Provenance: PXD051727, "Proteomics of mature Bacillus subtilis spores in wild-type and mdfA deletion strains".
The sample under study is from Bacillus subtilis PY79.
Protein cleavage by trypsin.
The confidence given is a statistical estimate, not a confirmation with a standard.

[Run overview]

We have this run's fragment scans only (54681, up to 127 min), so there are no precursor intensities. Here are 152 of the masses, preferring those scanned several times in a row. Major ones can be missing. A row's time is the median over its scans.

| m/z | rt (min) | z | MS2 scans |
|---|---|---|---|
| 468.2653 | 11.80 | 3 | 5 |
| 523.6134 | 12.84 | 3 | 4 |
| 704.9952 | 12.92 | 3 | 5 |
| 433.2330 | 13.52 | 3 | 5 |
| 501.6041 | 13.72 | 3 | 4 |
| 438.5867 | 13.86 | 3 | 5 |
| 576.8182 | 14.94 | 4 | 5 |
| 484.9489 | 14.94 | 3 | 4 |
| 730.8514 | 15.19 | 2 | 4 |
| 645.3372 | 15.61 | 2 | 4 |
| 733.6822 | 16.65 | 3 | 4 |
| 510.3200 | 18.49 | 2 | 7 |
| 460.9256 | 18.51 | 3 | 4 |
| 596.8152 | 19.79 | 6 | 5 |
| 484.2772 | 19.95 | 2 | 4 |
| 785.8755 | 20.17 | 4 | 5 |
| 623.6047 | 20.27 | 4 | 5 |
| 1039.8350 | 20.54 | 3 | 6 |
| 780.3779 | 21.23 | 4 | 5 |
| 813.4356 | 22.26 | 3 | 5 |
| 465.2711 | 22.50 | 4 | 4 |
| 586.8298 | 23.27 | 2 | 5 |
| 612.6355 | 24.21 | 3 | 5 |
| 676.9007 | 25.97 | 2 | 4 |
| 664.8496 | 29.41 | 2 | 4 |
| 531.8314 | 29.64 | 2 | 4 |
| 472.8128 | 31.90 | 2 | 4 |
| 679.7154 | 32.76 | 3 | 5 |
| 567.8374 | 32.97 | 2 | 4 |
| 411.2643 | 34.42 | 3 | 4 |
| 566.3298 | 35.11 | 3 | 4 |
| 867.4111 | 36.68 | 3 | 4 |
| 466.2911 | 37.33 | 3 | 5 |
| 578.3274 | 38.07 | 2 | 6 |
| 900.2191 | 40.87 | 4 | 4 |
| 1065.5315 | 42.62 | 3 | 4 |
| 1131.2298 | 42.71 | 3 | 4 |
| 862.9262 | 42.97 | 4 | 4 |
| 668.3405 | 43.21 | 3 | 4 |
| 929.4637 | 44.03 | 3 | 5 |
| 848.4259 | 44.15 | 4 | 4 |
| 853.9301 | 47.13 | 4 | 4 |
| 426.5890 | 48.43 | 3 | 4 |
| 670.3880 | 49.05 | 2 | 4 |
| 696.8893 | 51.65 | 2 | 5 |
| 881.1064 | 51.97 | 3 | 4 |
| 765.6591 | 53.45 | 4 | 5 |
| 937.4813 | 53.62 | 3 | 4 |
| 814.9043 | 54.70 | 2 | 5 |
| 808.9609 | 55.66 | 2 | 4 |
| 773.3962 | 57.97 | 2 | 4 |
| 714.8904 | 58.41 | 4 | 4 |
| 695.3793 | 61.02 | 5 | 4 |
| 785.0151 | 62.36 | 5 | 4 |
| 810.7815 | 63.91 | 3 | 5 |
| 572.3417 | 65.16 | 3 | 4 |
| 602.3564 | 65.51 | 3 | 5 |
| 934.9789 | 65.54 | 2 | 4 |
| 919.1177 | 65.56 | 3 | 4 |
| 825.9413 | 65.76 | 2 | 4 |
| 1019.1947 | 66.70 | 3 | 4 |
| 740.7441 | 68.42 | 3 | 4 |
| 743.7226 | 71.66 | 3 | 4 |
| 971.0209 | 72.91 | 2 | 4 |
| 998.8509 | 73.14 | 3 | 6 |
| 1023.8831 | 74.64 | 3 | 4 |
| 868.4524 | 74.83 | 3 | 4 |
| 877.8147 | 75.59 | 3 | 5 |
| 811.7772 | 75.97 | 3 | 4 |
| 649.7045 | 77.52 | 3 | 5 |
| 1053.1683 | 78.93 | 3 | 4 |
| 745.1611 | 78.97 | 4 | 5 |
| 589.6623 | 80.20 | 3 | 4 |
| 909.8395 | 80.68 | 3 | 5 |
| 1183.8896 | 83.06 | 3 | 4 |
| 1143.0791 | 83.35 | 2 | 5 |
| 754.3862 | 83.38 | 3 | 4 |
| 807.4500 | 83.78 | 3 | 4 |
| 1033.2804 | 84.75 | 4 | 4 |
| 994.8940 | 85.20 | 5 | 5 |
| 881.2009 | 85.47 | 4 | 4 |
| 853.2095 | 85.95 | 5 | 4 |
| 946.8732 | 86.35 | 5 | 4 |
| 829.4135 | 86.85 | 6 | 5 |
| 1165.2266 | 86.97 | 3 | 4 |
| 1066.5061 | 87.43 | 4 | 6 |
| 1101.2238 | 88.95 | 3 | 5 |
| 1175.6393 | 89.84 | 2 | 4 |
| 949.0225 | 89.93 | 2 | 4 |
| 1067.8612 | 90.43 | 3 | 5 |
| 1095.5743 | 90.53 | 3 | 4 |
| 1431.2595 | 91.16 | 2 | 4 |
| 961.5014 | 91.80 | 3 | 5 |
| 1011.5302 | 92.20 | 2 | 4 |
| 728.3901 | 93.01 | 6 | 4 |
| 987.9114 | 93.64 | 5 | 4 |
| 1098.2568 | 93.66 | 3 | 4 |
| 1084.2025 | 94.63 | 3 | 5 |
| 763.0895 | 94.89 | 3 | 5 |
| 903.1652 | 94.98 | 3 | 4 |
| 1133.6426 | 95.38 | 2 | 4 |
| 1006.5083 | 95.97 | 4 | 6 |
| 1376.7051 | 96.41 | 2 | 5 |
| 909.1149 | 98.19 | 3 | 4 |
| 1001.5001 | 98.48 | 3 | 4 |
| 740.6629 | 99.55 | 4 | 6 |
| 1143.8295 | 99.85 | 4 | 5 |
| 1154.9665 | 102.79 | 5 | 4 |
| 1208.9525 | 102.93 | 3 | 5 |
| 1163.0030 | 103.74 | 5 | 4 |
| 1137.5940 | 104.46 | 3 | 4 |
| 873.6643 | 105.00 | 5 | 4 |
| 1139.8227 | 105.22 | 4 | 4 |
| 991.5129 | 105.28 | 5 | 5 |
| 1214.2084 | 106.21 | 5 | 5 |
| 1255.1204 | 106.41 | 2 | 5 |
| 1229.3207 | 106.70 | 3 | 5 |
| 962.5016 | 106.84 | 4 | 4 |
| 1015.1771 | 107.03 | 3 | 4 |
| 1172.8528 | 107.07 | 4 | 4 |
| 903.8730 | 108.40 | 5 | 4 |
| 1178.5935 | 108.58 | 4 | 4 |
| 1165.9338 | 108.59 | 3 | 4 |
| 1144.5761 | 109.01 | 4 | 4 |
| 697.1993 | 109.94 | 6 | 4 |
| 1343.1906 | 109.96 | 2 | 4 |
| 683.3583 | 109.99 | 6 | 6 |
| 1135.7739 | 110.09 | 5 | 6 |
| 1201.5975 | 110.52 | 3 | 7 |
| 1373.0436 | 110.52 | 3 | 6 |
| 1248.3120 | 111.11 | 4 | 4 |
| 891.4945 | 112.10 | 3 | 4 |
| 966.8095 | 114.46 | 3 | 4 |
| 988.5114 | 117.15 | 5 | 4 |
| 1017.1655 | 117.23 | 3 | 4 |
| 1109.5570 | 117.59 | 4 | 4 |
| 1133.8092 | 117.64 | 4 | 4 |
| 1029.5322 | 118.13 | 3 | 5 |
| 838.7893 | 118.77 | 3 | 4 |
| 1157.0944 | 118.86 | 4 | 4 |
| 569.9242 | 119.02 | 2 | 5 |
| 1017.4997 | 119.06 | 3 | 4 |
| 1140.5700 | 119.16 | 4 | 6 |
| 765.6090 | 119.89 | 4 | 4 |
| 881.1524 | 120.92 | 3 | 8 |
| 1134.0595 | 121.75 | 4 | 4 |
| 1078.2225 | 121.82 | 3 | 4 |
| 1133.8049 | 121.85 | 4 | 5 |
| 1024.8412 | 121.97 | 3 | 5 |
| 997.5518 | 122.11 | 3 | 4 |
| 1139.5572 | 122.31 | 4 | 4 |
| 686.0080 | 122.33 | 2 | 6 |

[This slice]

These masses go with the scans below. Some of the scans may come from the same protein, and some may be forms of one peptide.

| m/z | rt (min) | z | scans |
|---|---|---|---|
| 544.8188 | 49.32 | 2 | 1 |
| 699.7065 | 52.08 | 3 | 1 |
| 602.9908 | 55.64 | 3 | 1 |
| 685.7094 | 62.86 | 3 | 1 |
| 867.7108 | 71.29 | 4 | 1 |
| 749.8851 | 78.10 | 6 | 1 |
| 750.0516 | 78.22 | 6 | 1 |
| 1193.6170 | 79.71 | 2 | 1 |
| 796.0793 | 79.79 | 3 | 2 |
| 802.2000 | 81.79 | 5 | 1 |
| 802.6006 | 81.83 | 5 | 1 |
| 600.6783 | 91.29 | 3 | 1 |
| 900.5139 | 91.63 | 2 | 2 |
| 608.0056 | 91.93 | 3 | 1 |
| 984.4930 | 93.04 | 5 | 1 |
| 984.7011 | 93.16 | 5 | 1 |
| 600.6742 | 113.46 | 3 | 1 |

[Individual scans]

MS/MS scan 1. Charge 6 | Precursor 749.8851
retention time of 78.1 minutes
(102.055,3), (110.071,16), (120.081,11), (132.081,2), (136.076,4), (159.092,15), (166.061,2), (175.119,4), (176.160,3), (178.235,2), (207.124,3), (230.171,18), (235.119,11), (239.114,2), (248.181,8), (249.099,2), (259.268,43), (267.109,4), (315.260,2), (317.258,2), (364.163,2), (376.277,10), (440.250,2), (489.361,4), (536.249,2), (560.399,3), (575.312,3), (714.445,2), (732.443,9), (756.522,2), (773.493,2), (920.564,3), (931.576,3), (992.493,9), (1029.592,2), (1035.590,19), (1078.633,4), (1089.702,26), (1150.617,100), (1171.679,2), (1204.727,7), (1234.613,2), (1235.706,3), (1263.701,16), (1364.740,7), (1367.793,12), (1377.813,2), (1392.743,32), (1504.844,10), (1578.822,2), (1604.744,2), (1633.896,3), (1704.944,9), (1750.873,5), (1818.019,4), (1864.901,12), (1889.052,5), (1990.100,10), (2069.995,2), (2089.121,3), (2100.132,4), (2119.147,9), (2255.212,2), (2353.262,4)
ID: [TMT6plex]-EK[TMT6plex]GFDDIEWGDDFGAPHETAIAEHYDK[TMT6plex]PVFITR isolated at M+1
Match probability: 99%
Explained peaks: [(1150.617, "b6+"), (1392.743, "b8+"), (1089.702, "y7+"), (1035.590, "b5+"), (230.171, "intact tag"), (110.071, "immonium H"), (1263.701, "b7+"), (159.092, "immonium W"), (1367.793, "y9+"), (120.081, "immonium F"), (235.119, "int PH"), (1990.100, "y15+"), (1504.844, "y10+"), (1704.944, "y12+"), (732.443, "y6+"), (2119.147, "y16+"), (1204.727, "y8+"), (1750.873, "b11+"), (1889.052, "y14+"), (175.119, "y1+"), (2353.262, "y18+"), (1818.019, "y13+"), (267.109, "int HE"), (136.076, "immonium Y"), (207.124, "int PH-CO"), (1633.896, "y11+"), (920.564, "b4+"), (1235.706, "a7+"), (102.055, "immonium E"), (773.493, "b3+"), (249.099, "int HE-H2O"), (1578.822, "b9+"), (239.114, "int HE-CO"), (364.163, "int PHE"), (536.249, "int PHETA"), (2069.995, "b14+")]

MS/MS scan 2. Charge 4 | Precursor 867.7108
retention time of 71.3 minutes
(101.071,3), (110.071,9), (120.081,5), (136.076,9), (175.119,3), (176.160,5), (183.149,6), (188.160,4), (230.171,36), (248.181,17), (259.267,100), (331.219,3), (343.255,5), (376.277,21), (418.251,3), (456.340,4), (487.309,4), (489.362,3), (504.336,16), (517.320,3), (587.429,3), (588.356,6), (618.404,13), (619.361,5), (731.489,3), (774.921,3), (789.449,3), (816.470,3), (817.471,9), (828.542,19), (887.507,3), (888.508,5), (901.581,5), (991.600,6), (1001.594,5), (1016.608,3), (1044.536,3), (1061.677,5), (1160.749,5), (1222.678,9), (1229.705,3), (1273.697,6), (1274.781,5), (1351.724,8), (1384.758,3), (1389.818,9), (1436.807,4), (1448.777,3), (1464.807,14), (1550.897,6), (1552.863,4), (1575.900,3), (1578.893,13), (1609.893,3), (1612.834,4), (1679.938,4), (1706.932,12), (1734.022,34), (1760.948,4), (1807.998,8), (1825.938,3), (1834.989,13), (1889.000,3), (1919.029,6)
ID: [TMT6plex]-LIHSSSRPDELIEQM[Oxidation]QNYSYPILEK[TMT6plex] isolated at M+3
Match probability: 90%
Competing matches: [TMT6plex]-LIHSSSRPDELIEQM[Oxidation]QN[Deamidated]YSYPILEK[TMT6plex] isolated at M+2 (5%)
Deamidation and a 13C precursor both add about 1 Da.
Explained peaks under the best match: [(230.171, "intact tag"), (376.277, "y1+"), (828.542, "y5+"), (1464.807, "b11+"), (1834.989, "b14+"), (618.404, "y3+"), (1706.932, "b13+"), (136.076, "immonium Y"), (1222.678, "b9+"), (110.071, "immonium H"), (1351.724, "b10+"), (991.600, "y6+"), (343.255, "b1+"), (487.309, "y2-H2O+"), (1612.834, "y11-H2O+"), (1436.807, "a11+"), (456.340, "b2+"), (731.489, "y4+"), (101.071, "immonium Q"), (789.449, "b12++")]

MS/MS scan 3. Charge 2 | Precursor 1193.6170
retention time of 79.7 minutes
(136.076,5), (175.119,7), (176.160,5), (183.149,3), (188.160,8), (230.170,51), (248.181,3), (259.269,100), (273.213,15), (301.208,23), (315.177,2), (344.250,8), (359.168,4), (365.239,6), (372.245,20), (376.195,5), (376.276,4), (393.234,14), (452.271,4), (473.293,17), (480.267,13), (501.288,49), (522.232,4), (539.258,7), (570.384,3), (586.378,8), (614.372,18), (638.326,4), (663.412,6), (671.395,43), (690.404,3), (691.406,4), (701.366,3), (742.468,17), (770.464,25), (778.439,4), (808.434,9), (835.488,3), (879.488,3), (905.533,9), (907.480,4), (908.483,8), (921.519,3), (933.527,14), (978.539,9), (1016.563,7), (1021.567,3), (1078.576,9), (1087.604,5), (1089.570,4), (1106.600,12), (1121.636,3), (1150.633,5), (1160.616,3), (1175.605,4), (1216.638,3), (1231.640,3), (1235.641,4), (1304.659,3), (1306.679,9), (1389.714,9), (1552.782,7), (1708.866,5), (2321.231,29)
ID: [TMT6plex]-AAELGVYM[Oxidation]AEQGIGLVYGGSR
Match probability: 99%
Explained peaks: [(230.170, "intact tag"), (501.288, "b3+"), (671.395, "b5+"), (770.464, "b6+"), (301.208, "b1+"), (372.245, "b2+"), (614.372, "b4+"), (742.468, "a6+"), (473.293, "a3+"), (273.213, "a1+"), (933.527, "b7+"), (1106.600, "y11+"), (905.533, "a7+"), (808.434, "y8+"), (1389.714, "y14-CH4SO+"), (978.539, "y10+"), (1306.679, "y13+"), (344.250, "a2+"), (586.378, "a4+"), (175.119, "y1+"), (1552.782, "y15-CH4SO+"), (539.258, "y5+"), (1016.563, "b8-CH4SO+"), (376.195, "y4+"), (1708.866, "y17-CH4SO+"), (136.076, "immonium Y"), (1087.604, "b9-CH4SO+"), (522.232, "y5-NH3+"), (1235.641, "y12+"), (1089.570, "y11-NH3+"), (359.168, "y4-NH3+"), (638.326, "y6+"), (1216.638, "b10-CH4SO+"), (921.519, "y9+")]

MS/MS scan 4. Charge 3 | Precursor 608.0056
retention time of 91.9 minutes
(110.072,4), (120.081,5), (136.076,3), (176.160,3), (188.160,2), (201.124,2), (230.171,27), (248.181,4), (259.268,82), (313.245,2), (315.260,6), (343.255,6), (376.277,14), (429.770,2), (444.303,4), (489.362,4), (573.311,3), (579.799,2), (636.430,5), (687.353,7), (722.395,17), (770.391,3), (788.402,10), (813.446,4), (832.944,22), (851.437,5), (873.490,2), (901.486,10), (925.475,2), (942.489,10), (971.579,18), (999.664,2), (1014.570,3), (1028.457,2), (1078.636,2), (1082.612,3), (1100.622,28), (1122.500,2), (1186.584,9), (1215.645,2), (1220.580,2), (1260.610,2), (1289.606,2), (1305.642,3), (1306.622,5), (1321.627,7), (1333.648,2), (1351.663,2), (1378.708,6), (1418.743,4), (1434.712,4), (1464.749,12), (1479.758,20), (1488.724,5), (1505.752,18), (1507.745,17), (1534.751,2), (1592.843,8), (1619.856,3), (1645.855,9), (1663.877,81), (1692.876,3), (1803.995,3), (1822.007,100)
ID: [TMT6plex]-ITYDEAIEFLK[TMT6plex] with a sodium ion in place of a proton (+21.982 Da) (unlocalised)
Match probability: 90%
Explained peaks: [(1822.007, "precursor+"), (1100.622, "y7+"), (230.171, "intact tag"), (1479.758, "y10+"), (971.579, "y6+"), (722.395, "b4+"), (376.277, "y1+"), (1186.584, "b8+"), (343.255, "b1+"), (315.260, "a1+"), (1378.708, "y9+"), (120.081, "immonium F"), (636.430, "y3+"), (851.437, "b5+"), (489.362, "y2+"), (444.303, "b2+"), (136.076, "immonium Y"), (1082.612, "y7-H2O+"), (1333.648, "b9+"), (1215.645, "y8+")]

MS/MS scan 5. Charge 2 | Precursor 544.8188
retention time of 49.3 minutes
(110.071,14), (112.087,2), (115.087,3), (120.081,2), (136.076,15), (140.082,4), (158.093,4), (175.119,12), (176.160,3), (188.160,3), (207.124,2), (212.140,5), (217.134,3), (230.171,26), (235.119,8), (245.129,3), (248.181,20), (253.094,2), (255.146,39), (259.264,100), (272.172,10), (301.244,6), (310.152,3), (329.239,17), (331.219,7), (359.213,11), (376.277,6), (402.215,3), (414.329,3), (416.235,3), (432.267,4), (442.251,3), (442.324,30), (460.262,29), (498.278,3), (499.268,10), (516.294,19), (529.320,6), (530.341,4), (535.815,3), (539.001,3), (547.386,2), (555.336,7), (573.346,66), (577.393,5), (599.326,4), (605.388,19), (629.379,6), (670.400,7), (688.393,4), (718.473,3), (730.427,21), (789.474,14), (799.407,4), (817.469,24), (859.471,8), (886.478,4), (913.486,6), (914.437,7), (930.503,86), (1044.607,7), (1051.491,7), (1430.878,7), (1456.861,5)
ID: [TMT6plex]-ETIPFPR
Match probability: 99%
Explained peaks: [(573.346, "b3+"), (255.146, "y2-NH3+"), (460.262, "b2+"), (230.171, "intact tag"), (817.469, "b5+"), (730.427, "y6+"), (516.294, "y4+"), (789.474, "a5+"), (175.119, "y1+"), (359.213, "b1+"), (272.172, "y2+"), (499.268, "y4-NH3+"), (670.400, "b4+"), (331.219, "a1+"), (555.336, "b3-H2O+"), (629.379, "y5+"), (432.267, "a2+"), (158.093, "y1-NH3+"), (402.215, "y3-NH3+"), (535.815, "precursor-H2O++"), (442.251, "b2-H2O+"), (112.087, "immonium R-NH3"), (120.081, "immonium F")]

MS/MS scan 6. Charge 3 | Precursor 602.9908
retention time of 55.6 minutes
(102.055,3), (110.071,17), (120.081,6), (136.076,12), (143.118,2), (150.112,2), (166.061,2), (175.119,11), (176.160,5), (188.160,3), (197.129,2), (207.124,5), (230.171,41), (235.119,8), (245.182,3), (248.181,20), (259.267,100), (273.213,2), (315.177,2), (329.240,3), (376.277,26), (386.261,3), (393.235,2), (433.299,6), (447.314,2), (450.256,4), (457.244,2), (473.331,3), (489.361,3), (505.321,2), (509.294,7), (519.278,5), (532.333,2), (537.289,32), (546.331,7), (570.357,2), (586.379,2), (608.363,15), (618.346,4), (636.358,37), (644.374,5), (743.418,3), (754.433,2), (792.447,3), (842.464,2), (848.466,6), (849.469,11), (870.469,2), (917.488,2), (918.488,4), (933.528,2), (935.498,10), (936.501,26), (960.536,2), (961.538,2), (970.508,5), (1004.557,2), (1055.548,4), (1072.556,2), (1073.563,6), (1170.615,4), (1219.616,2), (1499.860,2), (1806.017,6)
ID: [TMT6plex]-YGSVPHSGFGLGLER isolated at M+2
Match probability: 99%
Explained peaks: [(230.171, "intact tag"), (636.358, "b4+"), (537.289, "b3+"), (936.501, "y9+ iso1"), (110.071, "immonium H"), (608.363, "a4+"), (136.076, "immonium Y"), (175.119, "y1+"), (849.469, "y8+ iso1"), (935.498, "y9+"), (509.294, "a3+"), (120.081, "immonium F"), (1073.563, "y10+ iso1"), (848.466, "y8+"), (519.278, "b3-H2O+"), (644.374, "y6+"), (450.256, "b2+"), (618.346, "b4-H2O+"), (918.488, "y9-H2O+ iso1"), (102.055, "immonium E"), (393.235, "b1+"), (1072.556, "y10+"), (870.469, "b6+"), (457.244, "y4-NH3+"), (917.488, "y9-H2O+")]

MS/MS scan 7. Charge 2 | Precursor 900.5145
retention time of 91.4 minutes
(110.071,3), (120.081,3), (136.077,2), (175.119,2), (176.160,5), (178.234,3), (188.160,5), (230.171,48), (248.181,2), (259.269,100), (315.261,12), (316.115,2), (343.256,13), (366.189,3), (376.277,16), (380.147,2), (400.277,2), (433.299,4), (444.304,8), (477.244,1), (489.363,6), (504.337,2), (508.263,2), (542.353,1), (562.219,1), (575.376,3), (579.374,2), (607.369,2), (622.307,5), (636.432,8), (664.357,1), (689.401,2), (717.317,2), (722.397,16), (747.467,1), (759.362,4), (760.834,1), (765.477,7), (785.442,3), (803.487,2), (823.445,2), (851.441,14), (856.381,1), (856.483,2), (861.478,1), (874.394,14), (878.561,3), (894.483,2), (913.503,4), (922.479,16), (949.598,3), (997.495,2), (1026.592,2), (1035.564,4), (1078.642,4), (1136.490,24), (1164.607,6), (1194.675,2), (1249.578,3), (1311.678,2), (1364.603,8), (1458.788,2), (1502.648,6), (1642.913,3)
Against scan 4, this peptide measures about 21.98 Da lighter. Recurring here: scan 4's b1+, b2+, b4+, b5+, y1+, y2+ and y3+. Shifted by that mass: scan 4's b8+ to 1164.607, b9+ to 1311.678, y6+ to 949.598, y7+ to 1078.642.
ID: [TMT6plex]-ITYDEAIEFLK[TMT6plex]
Match probability: 99%
Explained peaks: [(230.171, "intact tag"), (722.397, "b4+"), (922.479, "b6+"), (376.277, "y1+"), (851.441, "b5+"), (343.256, "b1+"), (315.261, "a1+"), (636.432, "y3+"), (444.304, "b2+"), (765.477, "y4+"), (489.363, "y2+"), (1164.607, "b8+"), (1078.642, "y7+"), (1035.564, "b7+"), (878.561, "y5+"), (120.081, "immonium F"), (949.598, "y6+"), (894.483, "a6+"), (823.445, "a5+"), (579.374, "a3+"), (1311.678, "b9+"), (607.369, "b3+"), (380.147, "int TYD"), (136.077, "immonium Y"), (316.115, "int DEA"), (747.467, "y4-H2O+")]

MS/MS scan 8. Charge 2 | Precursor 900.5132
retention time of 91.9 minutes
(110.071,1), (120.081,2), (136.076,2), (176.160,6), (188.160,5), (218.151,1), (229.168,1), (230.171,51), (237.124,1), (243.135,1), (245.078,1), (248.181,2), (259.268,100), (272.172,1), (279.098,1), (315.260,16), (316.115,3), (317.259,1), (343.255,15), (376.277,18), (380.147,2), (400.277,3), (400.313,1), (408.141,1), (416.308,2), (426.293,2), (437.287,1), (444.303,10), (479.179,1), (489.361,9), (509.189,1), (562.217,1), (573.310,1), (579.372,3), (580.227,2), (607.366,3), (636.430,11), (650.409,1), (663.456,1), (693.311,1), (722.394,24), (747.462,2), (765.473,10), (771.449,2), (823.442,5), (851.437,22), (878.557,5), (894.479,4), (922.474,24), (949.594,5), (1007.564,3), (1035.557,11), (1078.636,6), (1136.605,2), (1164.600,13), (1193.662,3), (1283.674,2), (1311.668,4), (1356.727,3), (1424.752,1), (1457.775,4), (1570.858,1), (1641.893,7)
Same precursor as scan 7. Shared peaks include scan 7's b9+, y1+, y2+, y3+, y4+, y5+, y6+ and y7+.
ID: [TMT6plex]-ITYDEAIEFLK[TMT6plex]
Match probability: 99%
Explained peaks: [(230.171, "intact tag"), (722.394, "b4+"), (922.474, "b6+"), (851.437, "b5+"), (376.277, "y1+"), (315.260, "a1+"), (343.255, "b1+"), (1164.600, "b8+"), (636.430, "y3+"), (1035.557, "b7+"), (765.473, "y4+"), (444.303, "b2+"), (489.361, "y2+"), (1078.636, "y7+"), (949.594, "y6+"), (823.442, "a5+"), (878.557, "y5+"), (894.479, "a6+"), (1311.668, "b9+"), (1457.775, "y10+"), (316.115, "int DEA"), (1193.662, "y8+"), (1007.564, "a7+"), (579.372, "a3+"), (607.366, "b3+"), (1356.727, "y9+"), (747.462, "y4-H2O+"), (120.081, "immonium F"), (416.308, "a2+"), (136.076, "immonium Y"), (380.147, "int TYD"), (1283.674, "a9+"), (1136.605, "a8+"), (426.293, "b2-H2O+"), (1424.752, "b10+"), (479.179, "int YDEA"), (509.189, "int TYDE"), (245.078, "int DE"), (243.135, "int IE"), (408.141, "int YDE"), (279.098, "int YD")]

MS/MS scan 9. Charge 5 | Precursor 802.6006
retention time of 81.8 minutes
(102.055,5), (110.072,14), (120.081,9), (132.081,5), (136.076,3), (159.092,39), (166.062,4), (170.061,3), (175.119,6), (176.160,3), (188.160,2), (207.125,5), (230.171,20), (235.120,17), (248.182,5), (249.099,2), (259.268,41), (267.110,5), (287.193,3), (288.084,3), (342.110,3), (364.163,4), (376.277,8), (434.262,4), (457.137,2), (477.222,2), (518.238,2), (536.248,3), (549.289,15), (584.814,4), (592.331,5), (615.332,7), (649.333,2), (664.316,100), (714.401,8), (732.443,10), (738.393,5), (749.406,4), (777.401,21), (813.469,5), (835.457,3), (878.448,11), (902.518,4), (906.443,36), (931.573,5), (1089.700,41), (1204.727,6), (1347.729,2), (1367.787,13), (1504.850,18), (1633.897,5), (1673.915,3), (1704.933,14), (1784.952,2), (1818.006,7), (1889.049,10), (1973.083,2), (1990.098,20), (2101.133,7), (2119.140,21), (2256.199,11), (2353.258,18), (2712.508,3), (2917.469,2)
ID: [TMT6plex]-GFDDIEWGDDFGAPHETAIAEHYDK[TMT6plex]PVFITR isolated at M+2
Match probability: 99%
Explained peaks: [(664.316, "b4+"), (1089.700, "y7+"), (159.092, "immonium W"), (906.443, "b6+"), (2119.140, "y16+"), (777.401, "b5+"), (1990.098, "y15+"), (230.171, "intact tag"), (2353.258, "y18+"), (1504.850, "y10+"), (235.120, "int PH"), (549.289, "b3+"), (110.072, "immonium H"), (1704.933, "y12+"), (1367.787, "y9+"), (2256.199, "y17+"), (878.448, "a6+"), (732.443, "y6+"), (1889.049, "y14+"), (120.081, "immonium F"), (2101.133, "y16-H2O+"), (1818.006, "y13+"), (1204.727, "y8+"), (175.119, "y1+"), (267.110, "int HE"), (1633.897, "y11+"), (102.055, "immonium E"), (207.125, "int PH-CO"), (749.406, "a5+"), (364.163, "int PHE"), (434.262, "b2+"), (536.248, "int PHETA"), (136.076, "immonium Y"), (288.084, "int GDD"), (287.193, "b1+"), (1973.083, "y15-NH3+"), (649.333, "int PHETAI"), (249.099, "int HE-H2O")]

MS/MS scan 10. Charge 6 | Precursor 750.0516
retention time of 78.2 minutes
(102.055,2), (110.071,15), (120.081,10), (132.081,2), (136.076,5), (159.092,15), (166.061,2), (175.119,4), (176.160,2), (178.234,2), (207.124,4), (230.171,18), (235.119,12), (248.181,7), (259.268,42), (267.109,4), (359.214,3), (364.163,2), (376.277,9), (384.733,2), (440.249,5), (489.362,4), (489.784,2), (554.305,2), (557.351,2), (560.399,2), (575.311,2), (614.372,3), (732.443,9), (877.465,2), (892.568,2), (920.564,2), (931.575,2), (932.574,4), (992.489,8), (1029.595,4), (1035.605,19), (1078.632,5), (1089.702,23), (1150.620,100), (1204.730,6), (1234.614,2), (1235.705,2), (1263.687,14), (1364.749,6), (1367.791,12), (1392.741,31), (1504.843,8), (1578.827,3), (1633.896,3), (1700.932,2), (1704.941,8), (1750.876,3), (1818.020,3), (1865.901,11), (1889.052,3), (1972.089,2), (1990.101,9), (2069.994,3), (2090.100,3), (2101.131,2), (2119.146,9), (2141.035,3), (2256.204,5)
ID: [TMT6plex]-EK[TMT6plex]GFDDIEWGDDFGAPHETAIAEHYDK[TMT6plex]PVFITR isolated at M+2
Match probability: 99%
Explained peaks: [(1150.620, "b6+"), (1392.741, "b8+"), (1089.702, "y7+"), (230.171, "intact tag"), (110.071, "immonium H"), (159.092, "immonium W"), (1367.791, "y9+"), (235.119, "int PH"), (1865.901, "b12+"), (120.081, "immonium F"), (2119.146, "y16+"), (1990.101, "y15+"), (732.443, "y6+"), (1704.941, "y12+"), (1504.843, "y10+"), (1204.730, "y8+"), (1364.749, "a8+"), (136.076, "immonium Y"), (2256.204, "y17+"), (175.119, "y1+"), (267.109, "int HE"), (207.124, "int PH-CO"), (1633.896, "y11+"), (1818.020, "y13+"), (1750.876, "b11+"), (1889.052, "y14+"), (1578.827, "b9+"), (359.214, "b1+"), (2069.994, "b14+"), (2141.035, "b15+"), (892.568, "a4+"), (2101.131, "y16-H2O+"), (102.055, "immonium E"), (920.564, "b4+"), (364.163, "int PHE"), (1972.089, "y15-H2O+")]

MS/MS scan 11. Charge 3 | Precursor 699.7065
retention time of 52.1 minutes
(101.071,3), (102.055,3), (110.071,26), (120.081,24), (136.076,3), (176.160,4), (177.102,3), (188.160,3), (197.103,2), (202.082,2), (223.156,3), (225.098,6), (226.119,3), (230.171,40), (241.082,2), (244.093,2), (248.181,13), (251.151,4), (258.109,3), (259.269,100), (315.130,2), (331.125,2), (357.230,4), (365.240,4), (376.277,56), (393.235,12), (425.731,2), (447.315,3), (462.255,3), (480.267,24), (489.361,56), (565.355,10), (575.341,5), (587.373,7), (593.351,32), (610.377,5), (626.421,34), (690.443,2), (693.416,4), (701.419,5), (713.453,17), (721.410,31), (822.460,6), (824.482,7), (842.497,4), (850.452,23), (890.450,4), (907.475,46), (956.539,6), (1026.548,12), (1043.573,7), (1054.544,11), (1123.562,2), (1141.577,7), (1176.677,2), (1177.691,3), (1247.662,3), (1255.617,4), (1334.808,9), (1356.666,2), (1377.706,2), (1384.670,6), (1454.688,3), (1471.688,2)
ID: [TMT6plex]-YSIQEGFSNESHLK[TMT6plex]
Match probability: 99%
Explained peaks: [(489.361, "y2+"), (376.277, "y1+"), (907.475, "b6+"), (230.171, "intact tag"), (626.421, "y3+"), (593.351, "b3+"), (721.410, "b4+"), (110.071, "immonium H"), (480.267, "b2+"), (120.081, "immonium F"), (850.452, "b5+"), (713.453, "y4+"), (393.235, "b1+"), (1026.548, "y7-NH3+"), (1054.544, "b7+"), (565.355, "a3+"), (1141.577, "b8+"), (824.482, "y5-H2O+"), (1043.573, "y7+"), (1384.670, "b10+"), (225.098, "int SH"), (822.460, "a5+"), (956.539, "y6+"), (575.341, "b3-H2O+"), (1255.617, "b9+"), (693.416, "a4+"), (251.151, "int HL"), (890.450, "b6-NH3+"), (842.497, "y5+"), (357.230, "y4++"), (365.240, "a1+"), (101.071, "immonium Q"), (223.156, "int HL-CO"), (102.055, "immonium E"), (258.109, "int QE"), (136.076, "immonium Y"), (462.255, "b2-H2O+"), (1247.662, "y9+"), (197.103, "int SH-CO"), (202.082, "int SN"), (1356.666, "a10+"), (1471.688, "b11+"), (1123.562, "b8-H2O+"), (244.093, "int NE"), (315.130, "int QEG"), (331.125, "int SNE")]

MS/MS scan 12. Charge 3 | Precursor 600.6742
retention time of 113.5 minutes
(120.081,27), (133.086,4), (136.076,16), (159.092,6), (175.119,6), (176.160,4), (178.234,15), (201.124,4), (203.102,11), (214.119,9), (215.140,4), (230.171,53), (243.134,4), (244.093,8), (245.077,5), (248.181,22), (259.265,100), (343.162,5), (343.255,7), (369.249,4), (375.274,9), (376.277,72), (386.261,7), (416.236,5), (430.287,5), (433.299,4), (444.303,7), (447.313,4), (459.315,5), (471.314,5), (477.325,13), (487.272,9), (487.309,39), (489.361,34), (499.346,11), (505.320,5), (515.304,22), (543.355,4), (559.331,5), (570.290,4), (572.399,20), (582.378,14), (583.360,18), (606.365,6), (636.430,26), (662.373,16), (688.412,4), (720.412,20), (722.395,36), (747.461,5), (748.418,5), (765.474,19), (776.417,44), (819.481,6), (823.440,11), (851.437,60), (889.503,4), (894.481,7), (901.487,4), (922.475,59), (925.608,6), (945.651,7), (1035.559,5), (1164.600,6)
Same neutral mass as scan 8, in a different charge state, but 22 min later. The peaks in common include that scan's b5+, b6+, b7+, b8+, y1+, y2+, y3+ and y4+.
ID: [TMT6plex]-ITYDEAIEFLK[TMT6plex]
Match probability: 90%
Explained peaks: [(376.277, "y1+"), (851.437, "b5+"), (922.475, "b6+"), (230.171, "intact tag"), (722.395, "b4+"), (489.361, "y2+"), (120.081, "immonium F"), (636.430, "y3+"), (765.474, "y4+"), (136.076, "immonium Y"), (823.440, "a5+"), (444.303, "b2+"), (894.481, "a6+"), (343.255, "b1+"), (1164.600, "b8+"), (1035.559, "b7+"), (747.461, "y4-H2O+")]

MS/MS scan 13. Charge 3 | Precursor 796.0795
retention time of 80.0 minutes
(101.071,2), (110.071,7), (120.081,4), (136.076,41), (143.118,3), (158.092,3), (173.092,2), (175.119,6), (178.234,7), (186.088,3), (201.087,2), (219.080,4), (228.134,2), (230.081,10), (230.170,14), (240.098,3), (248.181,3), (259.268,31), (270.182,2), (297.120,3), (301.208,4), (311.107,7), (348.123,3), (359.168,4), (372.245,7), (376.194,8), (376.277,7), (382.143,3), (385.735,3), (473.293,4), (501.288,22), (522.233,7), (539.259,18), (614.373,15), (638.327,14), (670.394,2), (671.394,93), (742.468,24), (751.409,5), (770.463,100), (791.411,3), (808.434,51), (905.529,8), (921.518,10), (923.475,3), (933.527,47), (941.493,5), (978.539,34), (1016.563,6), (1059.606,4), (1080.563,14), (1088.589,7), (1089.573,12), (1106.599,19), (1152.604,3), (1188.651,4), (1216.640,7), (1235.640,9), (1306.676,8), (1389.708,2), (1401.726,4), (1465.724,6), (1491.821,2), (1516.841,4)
Same neutral mass as scan 3, in a different charge state and at about the same time. Shared peaks include that scan's y5+, y6+, y8+, y9+, y10+, y11+, y12+ and y13+.
ID: [TMT6plex]-AAELGVYM[Oxidation]AEQGIGLVYGGSR
Match probability: 99%
Explained peaks: [(770.463, "b6+"), (671.394, "b5+"), (808.434, "y8+"), (933.527, "b7+"), (136.076, "immonium Y"), (978.539, "y10+"), (742.468, "a6+"), (501.288, "b3+"), (1106.599, "y11+"), (539.259, "y5+"), (614.373, "b4+"), (1080.563, "b8+"), (638.327, "y6+"), (230.170, "intact tag"), (1089.573, "y11-NH3+"), (921.518, "y9+"), (1235.640, "y12+"), (905.529, "a7+"), (1306.676, "y13+"), (376.194, "y4+"), (311.107, "int YM[Oxidation]"), (1088.589, "y11-H2O+"), (372.245, "b2+"), (522.233, "y5-NH3+"), (1216.640, "b10-CH4SO+"), (1465.724, "b12+"), (1016.563, "b8-CH4SO+"), (175.119, "y1+"), (751.409, "y7+"), (1401.726, "b12-CH4SO+"), (473.293, "a3+"), (359.168, "y4-NH3+"), (219.080, "int M[Oxidation]A"), (301.208, "b1+"), (186.088, "int QG"), (158.092, "y1-NH3+"), (348.123, "int M[Oxidation]AE"), (791.411, "y8-NH3+"), (382.143, "int YM[Oxidation]A"), (270.182, "int LGV"), (1389.708, "y14-CH4SO+"), (228.134, "int GIG"), (201.087, "int AE"), (173.092, "int AE-CO"), (101.071, "immonium Q")]

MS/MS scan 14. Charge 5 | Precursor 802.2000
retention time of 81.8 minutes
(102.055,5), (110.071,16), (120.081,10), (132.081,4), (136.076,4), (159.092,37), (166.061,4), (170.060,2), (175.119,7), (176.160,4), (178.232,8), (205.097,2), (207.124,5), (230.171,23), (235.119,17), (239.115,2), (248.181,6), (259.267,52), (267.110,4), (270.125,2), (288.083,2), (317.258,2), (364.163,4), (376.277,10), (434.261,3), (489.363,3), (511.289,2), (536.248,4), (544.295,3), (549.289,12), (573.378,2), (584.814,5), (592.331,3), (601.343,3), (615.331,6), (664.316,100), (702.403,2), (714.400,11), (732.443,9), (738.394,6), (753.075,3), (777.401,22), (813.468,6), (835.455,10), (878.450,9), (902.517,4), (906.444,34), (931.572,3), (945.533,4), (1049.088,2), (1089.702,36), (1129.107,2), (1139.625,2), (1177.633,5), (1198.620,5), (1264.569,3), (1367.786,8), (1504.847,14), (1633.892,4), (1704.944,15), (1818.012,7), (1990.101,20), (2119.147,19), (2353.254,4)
ID: [TMT6plex]-GFDDIEWGDDFGAPHETAIAEHYDK[TMT6plex]PVFITR
Match probability: 99%
Explained peaks: [(664.316, "b4+"), (159.092, "immonium W"), (1089.702, "y7+"), (906.444, "b6+"), (230.171, "intact tag"), (777.401, "b5+"), (1990.101, "y15+"), (2119.147, "y16+"), (235.119, "int PH"), (110.071, "immonium H"), (1704.944, "y12+"), (1504.847, "y10+"), (549.289, "b3+"), (120.081, "immonium F"), (732.443, "y6+"), (878.450, "a6+"), (1367.786, "y9+"), (1818.012, "y13+"), (175.119, "y1+"), (102.055, "immonium E"), (207.124, "int PH-CO"), (2353.254, "y18+"), (536.248, "int PHETA"), (136.076, "immonium Y"), (1633.892, "y11+"), (364.163, "int PHE"), (267.110, "int HE"), (1264.569, "b9+"), (434.261, "b2+"), (288.083, "int GDD"), (205.097, "int FG"), (239.115, "int HE-CO")]

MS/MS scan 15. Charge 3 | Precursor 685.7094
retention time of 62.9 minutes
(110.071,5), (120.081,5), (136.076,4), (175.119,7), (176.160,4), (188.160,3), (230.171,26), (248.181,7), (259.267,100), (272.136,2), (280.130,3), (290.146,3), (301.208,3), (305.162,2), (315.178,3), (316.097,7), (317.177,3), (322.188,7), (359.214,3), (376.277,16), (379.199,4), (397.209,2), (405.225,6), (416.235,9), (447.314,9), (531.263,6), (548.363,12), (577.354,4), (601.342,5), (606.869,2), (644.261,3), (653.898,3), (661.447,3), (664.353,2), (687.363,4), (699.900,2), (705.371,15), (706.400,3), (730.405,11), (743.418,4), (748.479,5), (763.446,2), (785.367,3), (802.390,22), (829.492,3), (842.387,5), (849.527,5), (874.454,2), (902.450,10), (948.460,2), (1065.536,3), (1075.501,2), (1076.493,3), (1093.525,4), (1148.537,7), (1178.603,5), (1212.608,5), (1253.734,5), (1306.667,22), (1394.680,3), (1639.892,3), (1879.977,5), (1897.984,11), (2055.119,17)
ID: [TMT6plex]-ADDRN[Deamidated]GFSITSLTAK[TMT6plex]
Match probability: 99%
Explained peaks: [(230.171, "intact tag"), (802.390, "b5+"), (2055.119, "precursor+"), (376.277, "y1+"), (548.363, "y3+"), (416.235, "b2+"), (447.314, "y2+"), (531.263, "b3+"), (120.081, "immonium F"), (1253.734, "y10+"), (748.479, "y5+"), (849.527, "y6+"), (842.387, "b6-NH3+"), (1093.525, "b8+"), (687.363, "b4+"), (1639.892, "y13+"), (1394.680, "b11+"), (301.208, "b1+"), (661.447, "y4+"), (1076.493, "b8-NH3+"), (785.367, "b5-NH3+"), (1075.501, "b8-H2O+")]

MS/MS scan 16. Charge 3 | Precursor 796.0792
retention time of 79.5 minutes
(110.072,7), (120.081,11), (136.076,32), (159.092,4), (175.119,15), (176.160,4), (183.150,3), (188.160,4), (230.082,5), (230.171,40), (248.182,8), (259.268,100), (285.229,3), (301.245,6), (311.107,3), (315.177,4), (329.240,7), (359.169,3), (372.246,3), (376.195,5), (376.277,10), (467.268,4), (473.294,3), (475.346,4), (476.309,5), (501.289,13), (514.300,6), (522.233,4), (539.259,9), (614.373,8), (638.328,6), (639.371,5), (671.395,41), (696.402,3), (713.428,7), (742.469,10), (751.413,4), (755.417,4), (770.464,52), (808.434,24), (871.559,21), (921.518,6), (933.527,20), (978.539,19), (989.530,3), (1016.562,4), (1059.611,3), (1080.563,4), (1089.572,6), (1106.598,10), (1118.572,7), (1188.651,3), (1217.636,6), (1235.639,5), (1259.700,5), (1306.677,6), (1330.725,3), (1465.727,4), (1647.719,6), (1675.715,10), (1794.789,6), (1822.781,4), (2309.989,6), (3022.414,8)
The same precursor as scan 13. The peaks in common include scan 13's y6+, y7+, y8+, y9+, y10+, y11+, y12+ and y13+.
ID: [TMT6plex]-AAELGVYM[Oxidation]AEQGIGLVYGGSR
Match probability: 99%
Explained peaks: [(770.464, "b6+"), (671.395, "b5+"), (230.171, "intact tag"), (136.076, "immonium Y"), (808.434, "y8+"), (933.527, "b7+"), (978.539, "y10+"), (175.119, "y1+"), (501.289, "b3+"), (742.469, "a6+"), (1106.598, "y11+"), (539.259, "y5+"), (614.373, "b4+"), (1217.636, "y12-H2O+"), (638.328, "y6+"), (1089.572, "y11-NH3+"), (921.518, "y9+"), (1306.677, "y13+"), (376.195, "y4+"), (1235.639, "y12+"), (1080.563, "b8+"), (1016.562, "b8-CH4SO+"), (1465.727, "b12+"), (751.413, "y7+"), (522.233, "y5-NH3+"), (311.107, "int YM[Oxidation]"), (473.294, "a3+"), (359.169, "y4-NH3+"), (372.246, "b2+")]

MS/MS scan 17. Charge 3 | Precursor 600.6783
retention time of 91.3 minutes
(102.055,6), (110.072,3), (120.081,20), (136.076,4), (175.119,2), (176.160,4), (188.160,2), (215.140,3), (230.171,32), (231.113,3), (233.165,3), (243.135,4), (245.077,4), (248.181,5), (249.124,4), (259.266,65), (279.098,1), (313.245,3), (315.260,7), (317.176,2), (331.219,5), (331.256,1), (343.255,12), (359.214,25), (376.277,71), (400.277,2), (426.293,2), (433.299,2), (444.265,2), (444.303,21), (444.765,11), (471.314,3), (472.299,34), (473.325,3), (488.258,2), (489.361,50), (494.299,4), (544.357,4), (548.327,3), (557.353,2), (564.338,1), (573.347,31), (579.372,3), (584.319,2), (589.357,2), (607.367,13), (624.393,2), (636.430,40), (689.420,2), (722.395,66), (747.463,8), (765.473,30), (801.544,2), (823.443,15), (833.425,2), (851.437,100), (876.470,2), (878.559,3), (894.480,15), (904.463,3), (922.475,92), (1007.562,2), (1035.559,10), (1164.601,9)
Same neutral mass as scan 8, in a different charge state. Shared peaks include scan 8's b6+, b7+, b8+, y1+, y2+, y3+, y4+ and y5+.
ID: [TMT6plex]-ITYDEAIEFLK[TMT6plex]
Match probability: 99%
Explained peaks: [(851.437, "b5+"), (922.475, "b6+"), (376.277, "y1+"), (722.395, "b4+"), (489.361, "y2+"), (636.430, "y3+"), (230.171, "intact tag"), (765.473, "y4+"), (444.303, "b2+"), (120.081, "immonium F"), (894.480, "a6+"), (823.443, "a5+"), (607.367, "b3+"), (343.255, "b1+"), (1035.559, "b7+"), (1164.601, "b8+"), (747.463, "y4-H2O+"), (315.260, "a1+"), (102.055, "immonium E"), (245.077, "int DE"), (136.076, "immonium Y"), (243.135, "int IE"), (878.559, "y5+"), (215.140, "int IE-CO"), (904.463, "b6-H2O+"), (579.372, "a3+"), (833.425, "b5-H2O+"), (1007.562, "a7+"), (589.357, "b3-H2O+"), (426.293, "b2-H2O+"), (279.098, "int YD")]

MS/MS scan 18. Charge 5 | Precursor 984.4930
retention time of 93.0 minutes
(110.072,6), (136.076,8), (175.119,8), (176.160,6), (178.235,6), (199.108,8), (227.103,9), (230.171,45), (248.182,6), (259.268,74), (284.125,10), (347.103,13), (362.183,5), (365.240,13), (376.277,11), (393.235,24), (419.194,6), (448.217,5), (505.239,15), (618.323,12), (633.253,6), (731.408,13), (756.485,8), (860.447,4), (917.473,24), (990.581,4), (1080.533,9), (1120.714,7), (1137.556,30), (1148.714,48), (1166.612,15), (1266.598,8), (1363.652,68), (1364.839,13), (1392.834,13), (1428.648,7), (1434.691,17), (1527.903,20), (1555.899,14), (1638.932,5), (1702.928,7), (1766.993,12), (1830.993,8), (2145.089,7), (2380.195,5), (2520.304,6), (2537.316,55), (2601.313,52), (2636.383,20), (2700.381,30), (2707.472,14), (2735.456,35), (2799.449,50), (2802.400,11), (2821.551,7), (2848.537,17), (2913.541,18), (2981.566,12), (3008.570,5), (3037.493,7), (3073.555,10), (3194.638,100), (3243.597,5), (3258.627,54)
ID: [TMT6plex]-YPTSLK[TMT6plex]PFYM[Oxidation]QPASDREDVVLC[Carbamidomethyl]ADLIAPEGYGEIIGGSER
Match probability: 90%
Explained peaks: [(3194.638, "b24-CH4SO+"), (1363.652, "y13+"), (2537.316, "b18-CH4SO+"), (3258.627, "b24+"), (2601.313, "b18+"), (2799.449, "b20+"), (1148.714, "b6+"), (230.171, "intact tag"), (2735.456, "b20-CH4SO+"), (2700.381, "b19+"), (1137.556, "y11+"), (393.235, "b1+"), (917.473, "y9+"), (1527.903, "a9+"), (2636.383, "b19-CH4SO+"), (2848.537, "b21-CH4SO+"), (1434.691, "y14+"), (505.239, "y5+"), (1555.899, "b9+"), (1364.839, "a8+"), (731.408, "y7+"), (365.240, "a1+"), (1392.834, "b8+"), (347.103, "int C[Carbamidomethyl]AD"), (618.323, "y6+"), (1766.993, "b11-CH4SO+"), (284.125, "int PEG"), (1080.533, "y10+"), (227.103, "int PE"), (199.108, "int PT"), (136.076, "immonium Y"), (1830.993, "b11+"), (756.485, "int PTSLK[TMT6plex]"), (175.119, "y1+"), (1266.598, "y12+"), (1120.714, "a6+"), (1702.928, "b10+"), (633.253, "int PEGYGE"), (3008.570, "b22-CH4SO+"), (1638.932, "b10-CH4SO+"), (448.217, "y4+"), (860.447, "y8+")]

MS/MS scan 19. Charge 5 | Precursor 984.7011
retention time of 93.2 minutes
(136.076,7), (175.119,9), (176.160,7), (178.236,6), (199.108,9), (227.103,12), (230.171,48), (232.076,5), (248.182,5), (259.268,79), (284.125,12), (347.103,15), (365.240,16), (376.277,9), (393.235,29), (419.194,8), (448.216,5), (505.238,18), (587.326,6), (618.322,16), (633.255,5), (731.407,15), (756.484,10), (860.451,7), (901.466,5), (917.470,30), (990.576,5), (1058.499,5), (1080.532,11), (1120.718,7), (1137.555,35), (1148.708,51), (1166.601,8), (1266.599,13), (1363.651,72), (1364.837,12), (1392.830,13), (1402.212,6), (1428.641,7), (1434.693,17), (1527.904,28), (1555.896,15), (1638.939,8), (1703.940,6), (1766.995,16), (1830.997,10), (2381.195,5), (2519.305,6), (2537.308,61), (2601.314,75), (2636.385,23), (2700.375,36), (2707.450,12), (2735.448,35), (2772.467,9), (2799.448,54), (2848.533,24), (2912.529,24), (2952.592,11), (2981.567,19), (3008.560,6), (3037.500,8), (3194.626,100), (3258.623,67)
ID: [TMT6plex]-YPTSLK[TMT6plex]PFYM[Oxidation]QPASDREDVVLC[Carbamidomethyl]ADLIAPEGYGEIIGGSER isolated at M+1
Match probability: 99%
Explained peaks: [(3194.626, "b24-CH4SO+"), (2601.314, "b18+"), (1363.651, "y13+"), (3258.623, "b24+"), (2537.308, "b18-CH4SO+"), (2799.448, "b20+"), (1148.708, "b6+"), (230.171, "intact tag"), (2700.375, "b19+"), (1137.555, "y11+"), (2735.448, "b20-CH4SO+"), (917.470, "y9+"), (393.235, "b1+"), (1527.904, "a9+"), (2912.529, "b21+"), (2848.533, "b21-CH4SO+"), (2636.385, "b19-CH4SO+"), (505.238, "y5+"), (1434.693, "y14+"), (618.322, "y6+"), (365.240, "a1+"), (1766.995, "b11-CH4SO+"), (731.407, "y7+"), (1555.896, "b9+"), (347.103, "int C[Carbamidomethyl]AD"), (1266.599, "y12+"), (1392.830, "b8+"), (1364.837, "a8+"), (227.103, "int PE"), (284.125, "int PEG"), (1080.532, "y10+"), (756.484, "int PTSLK[TMT6plex]"), (1830.997, "b11+"), (199.108, "int PT"), (175.119, "y1+"), (1638.939, "b10-CH4SO+"), (1120.718, "a6+"), (136.076, "immonium Y"), (860.451, "y8+"), (3008.560, "b22-CH4SO+"), (633.255, "int PEGYGE"), (448.216, "y4+"), (232.076, "int C[Carbamidomethyl]A")]

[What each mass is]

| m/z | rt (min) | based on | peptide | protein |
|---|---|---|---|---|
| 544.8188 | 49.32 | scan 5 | [TMT6plex]-ETIPFPR | asnS |
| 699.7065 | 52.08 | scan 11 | [TMT6plex]-YSIQEGFSNESHLK[TMT6plex] | yvdD |
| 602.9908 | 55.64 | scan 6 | [TMT6plex]-YGSVPHSGFGLGLER isolated at M+2 | asnS |
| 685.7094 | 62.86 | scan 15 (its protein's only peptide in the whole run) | [TMT6plex]-ADDRN[Deamidated]GFSITSLTAK[TMT6plex] | ydhC (rests on one peptide) |
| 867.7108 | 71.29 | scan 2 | [TMT6plex]-LIHSSSRPDELIEQM[Oxidation]QNYSYPILEK[TMT6plex] isolated at M+3 | yvdD |
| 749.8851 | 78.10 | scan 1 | [TMT6plex]-EK[TMT6plex]GFDDIEWGDDFGAPHETAIAEHYDK[TMT6plex]PVFITR isolated at M+1 | asnS |
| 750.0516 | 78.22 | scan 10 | [TMT6plex]-EK[TMT6plex]GFDDIEWGDDFGAPHETAIAEHYDK[TMT6plex]PVFITR isolated at M+2 | asnS |
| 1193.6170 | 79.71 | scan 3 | [TMT6plex]-AAELGVYM[Oxidation]AEQGIGLVYGGSR | yvdD |
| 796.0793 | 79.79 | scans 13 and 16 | [TMT6plex]-AAELGVYM[Oxidation]AEQGIGLVYGGSR | yvdD |
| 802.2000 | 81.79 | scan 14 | [TMT6plex]-GFDDIEWGDDFGAPHETAIAEHYDK[TMT6plex]PVFITR | asnS |
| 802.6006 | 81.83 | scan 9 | [TMT6plex]-GFDDIEWGDDFGAPHETAIAEHYDK[TMT6plex]PVFITR isolated at M+2 | asnS |
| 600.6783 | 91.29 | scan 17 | [TMT6plex]-ITYDEAIEFLK[TMT6plex] | asnS |
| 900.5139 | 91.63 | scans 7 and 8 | [TMT6plex]-ITYDEAIEFLK[TMT6plex] | asnS |
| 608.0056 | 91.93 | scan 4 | [TMT6plex]-ITYDEAIEFLK[TMT6plex], carrying a sodium ion in place of a proton (+21.982 Da) at an undetermined site | asnS |
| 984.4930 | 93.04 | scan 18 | [TMT6plex]-YPTSLK[TMT6plex]PFYM[Oxidation]QPASDREDVVLC[Carbamidomethyl]ADLIAPEGYGEIIGGSER | asnS |
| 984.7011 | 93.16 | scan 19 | [TMT6plex]-YPTSLK[TMT6plex]PFYM[Oxidation]QPASDREDVVLC[Carbamidomethyl]ADLIAPEGYGEIIGGSER isolated at M+1 | asnS |
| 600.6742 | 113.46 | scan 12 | [TMT6plex]-ITYDEAIEFLK[TMT6plex] | asnS |

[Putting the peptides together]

- Scans 1, 4, 5, 6, 7, 8, 9, 10, 12, 14, 17, 18 and 19: 6 peptides of Asparagine--tRNA ligase (asnS, P39772). These scans cover residues 277-360, 390-404 and 417-423 of its 430 residues.
- Scans 2, 3, 11, 13 and 16: 3 peptides of LOG family protein YvdD (yvdD, O06986). These scans cover residues 22-42 and 148-186 of its 191 residues.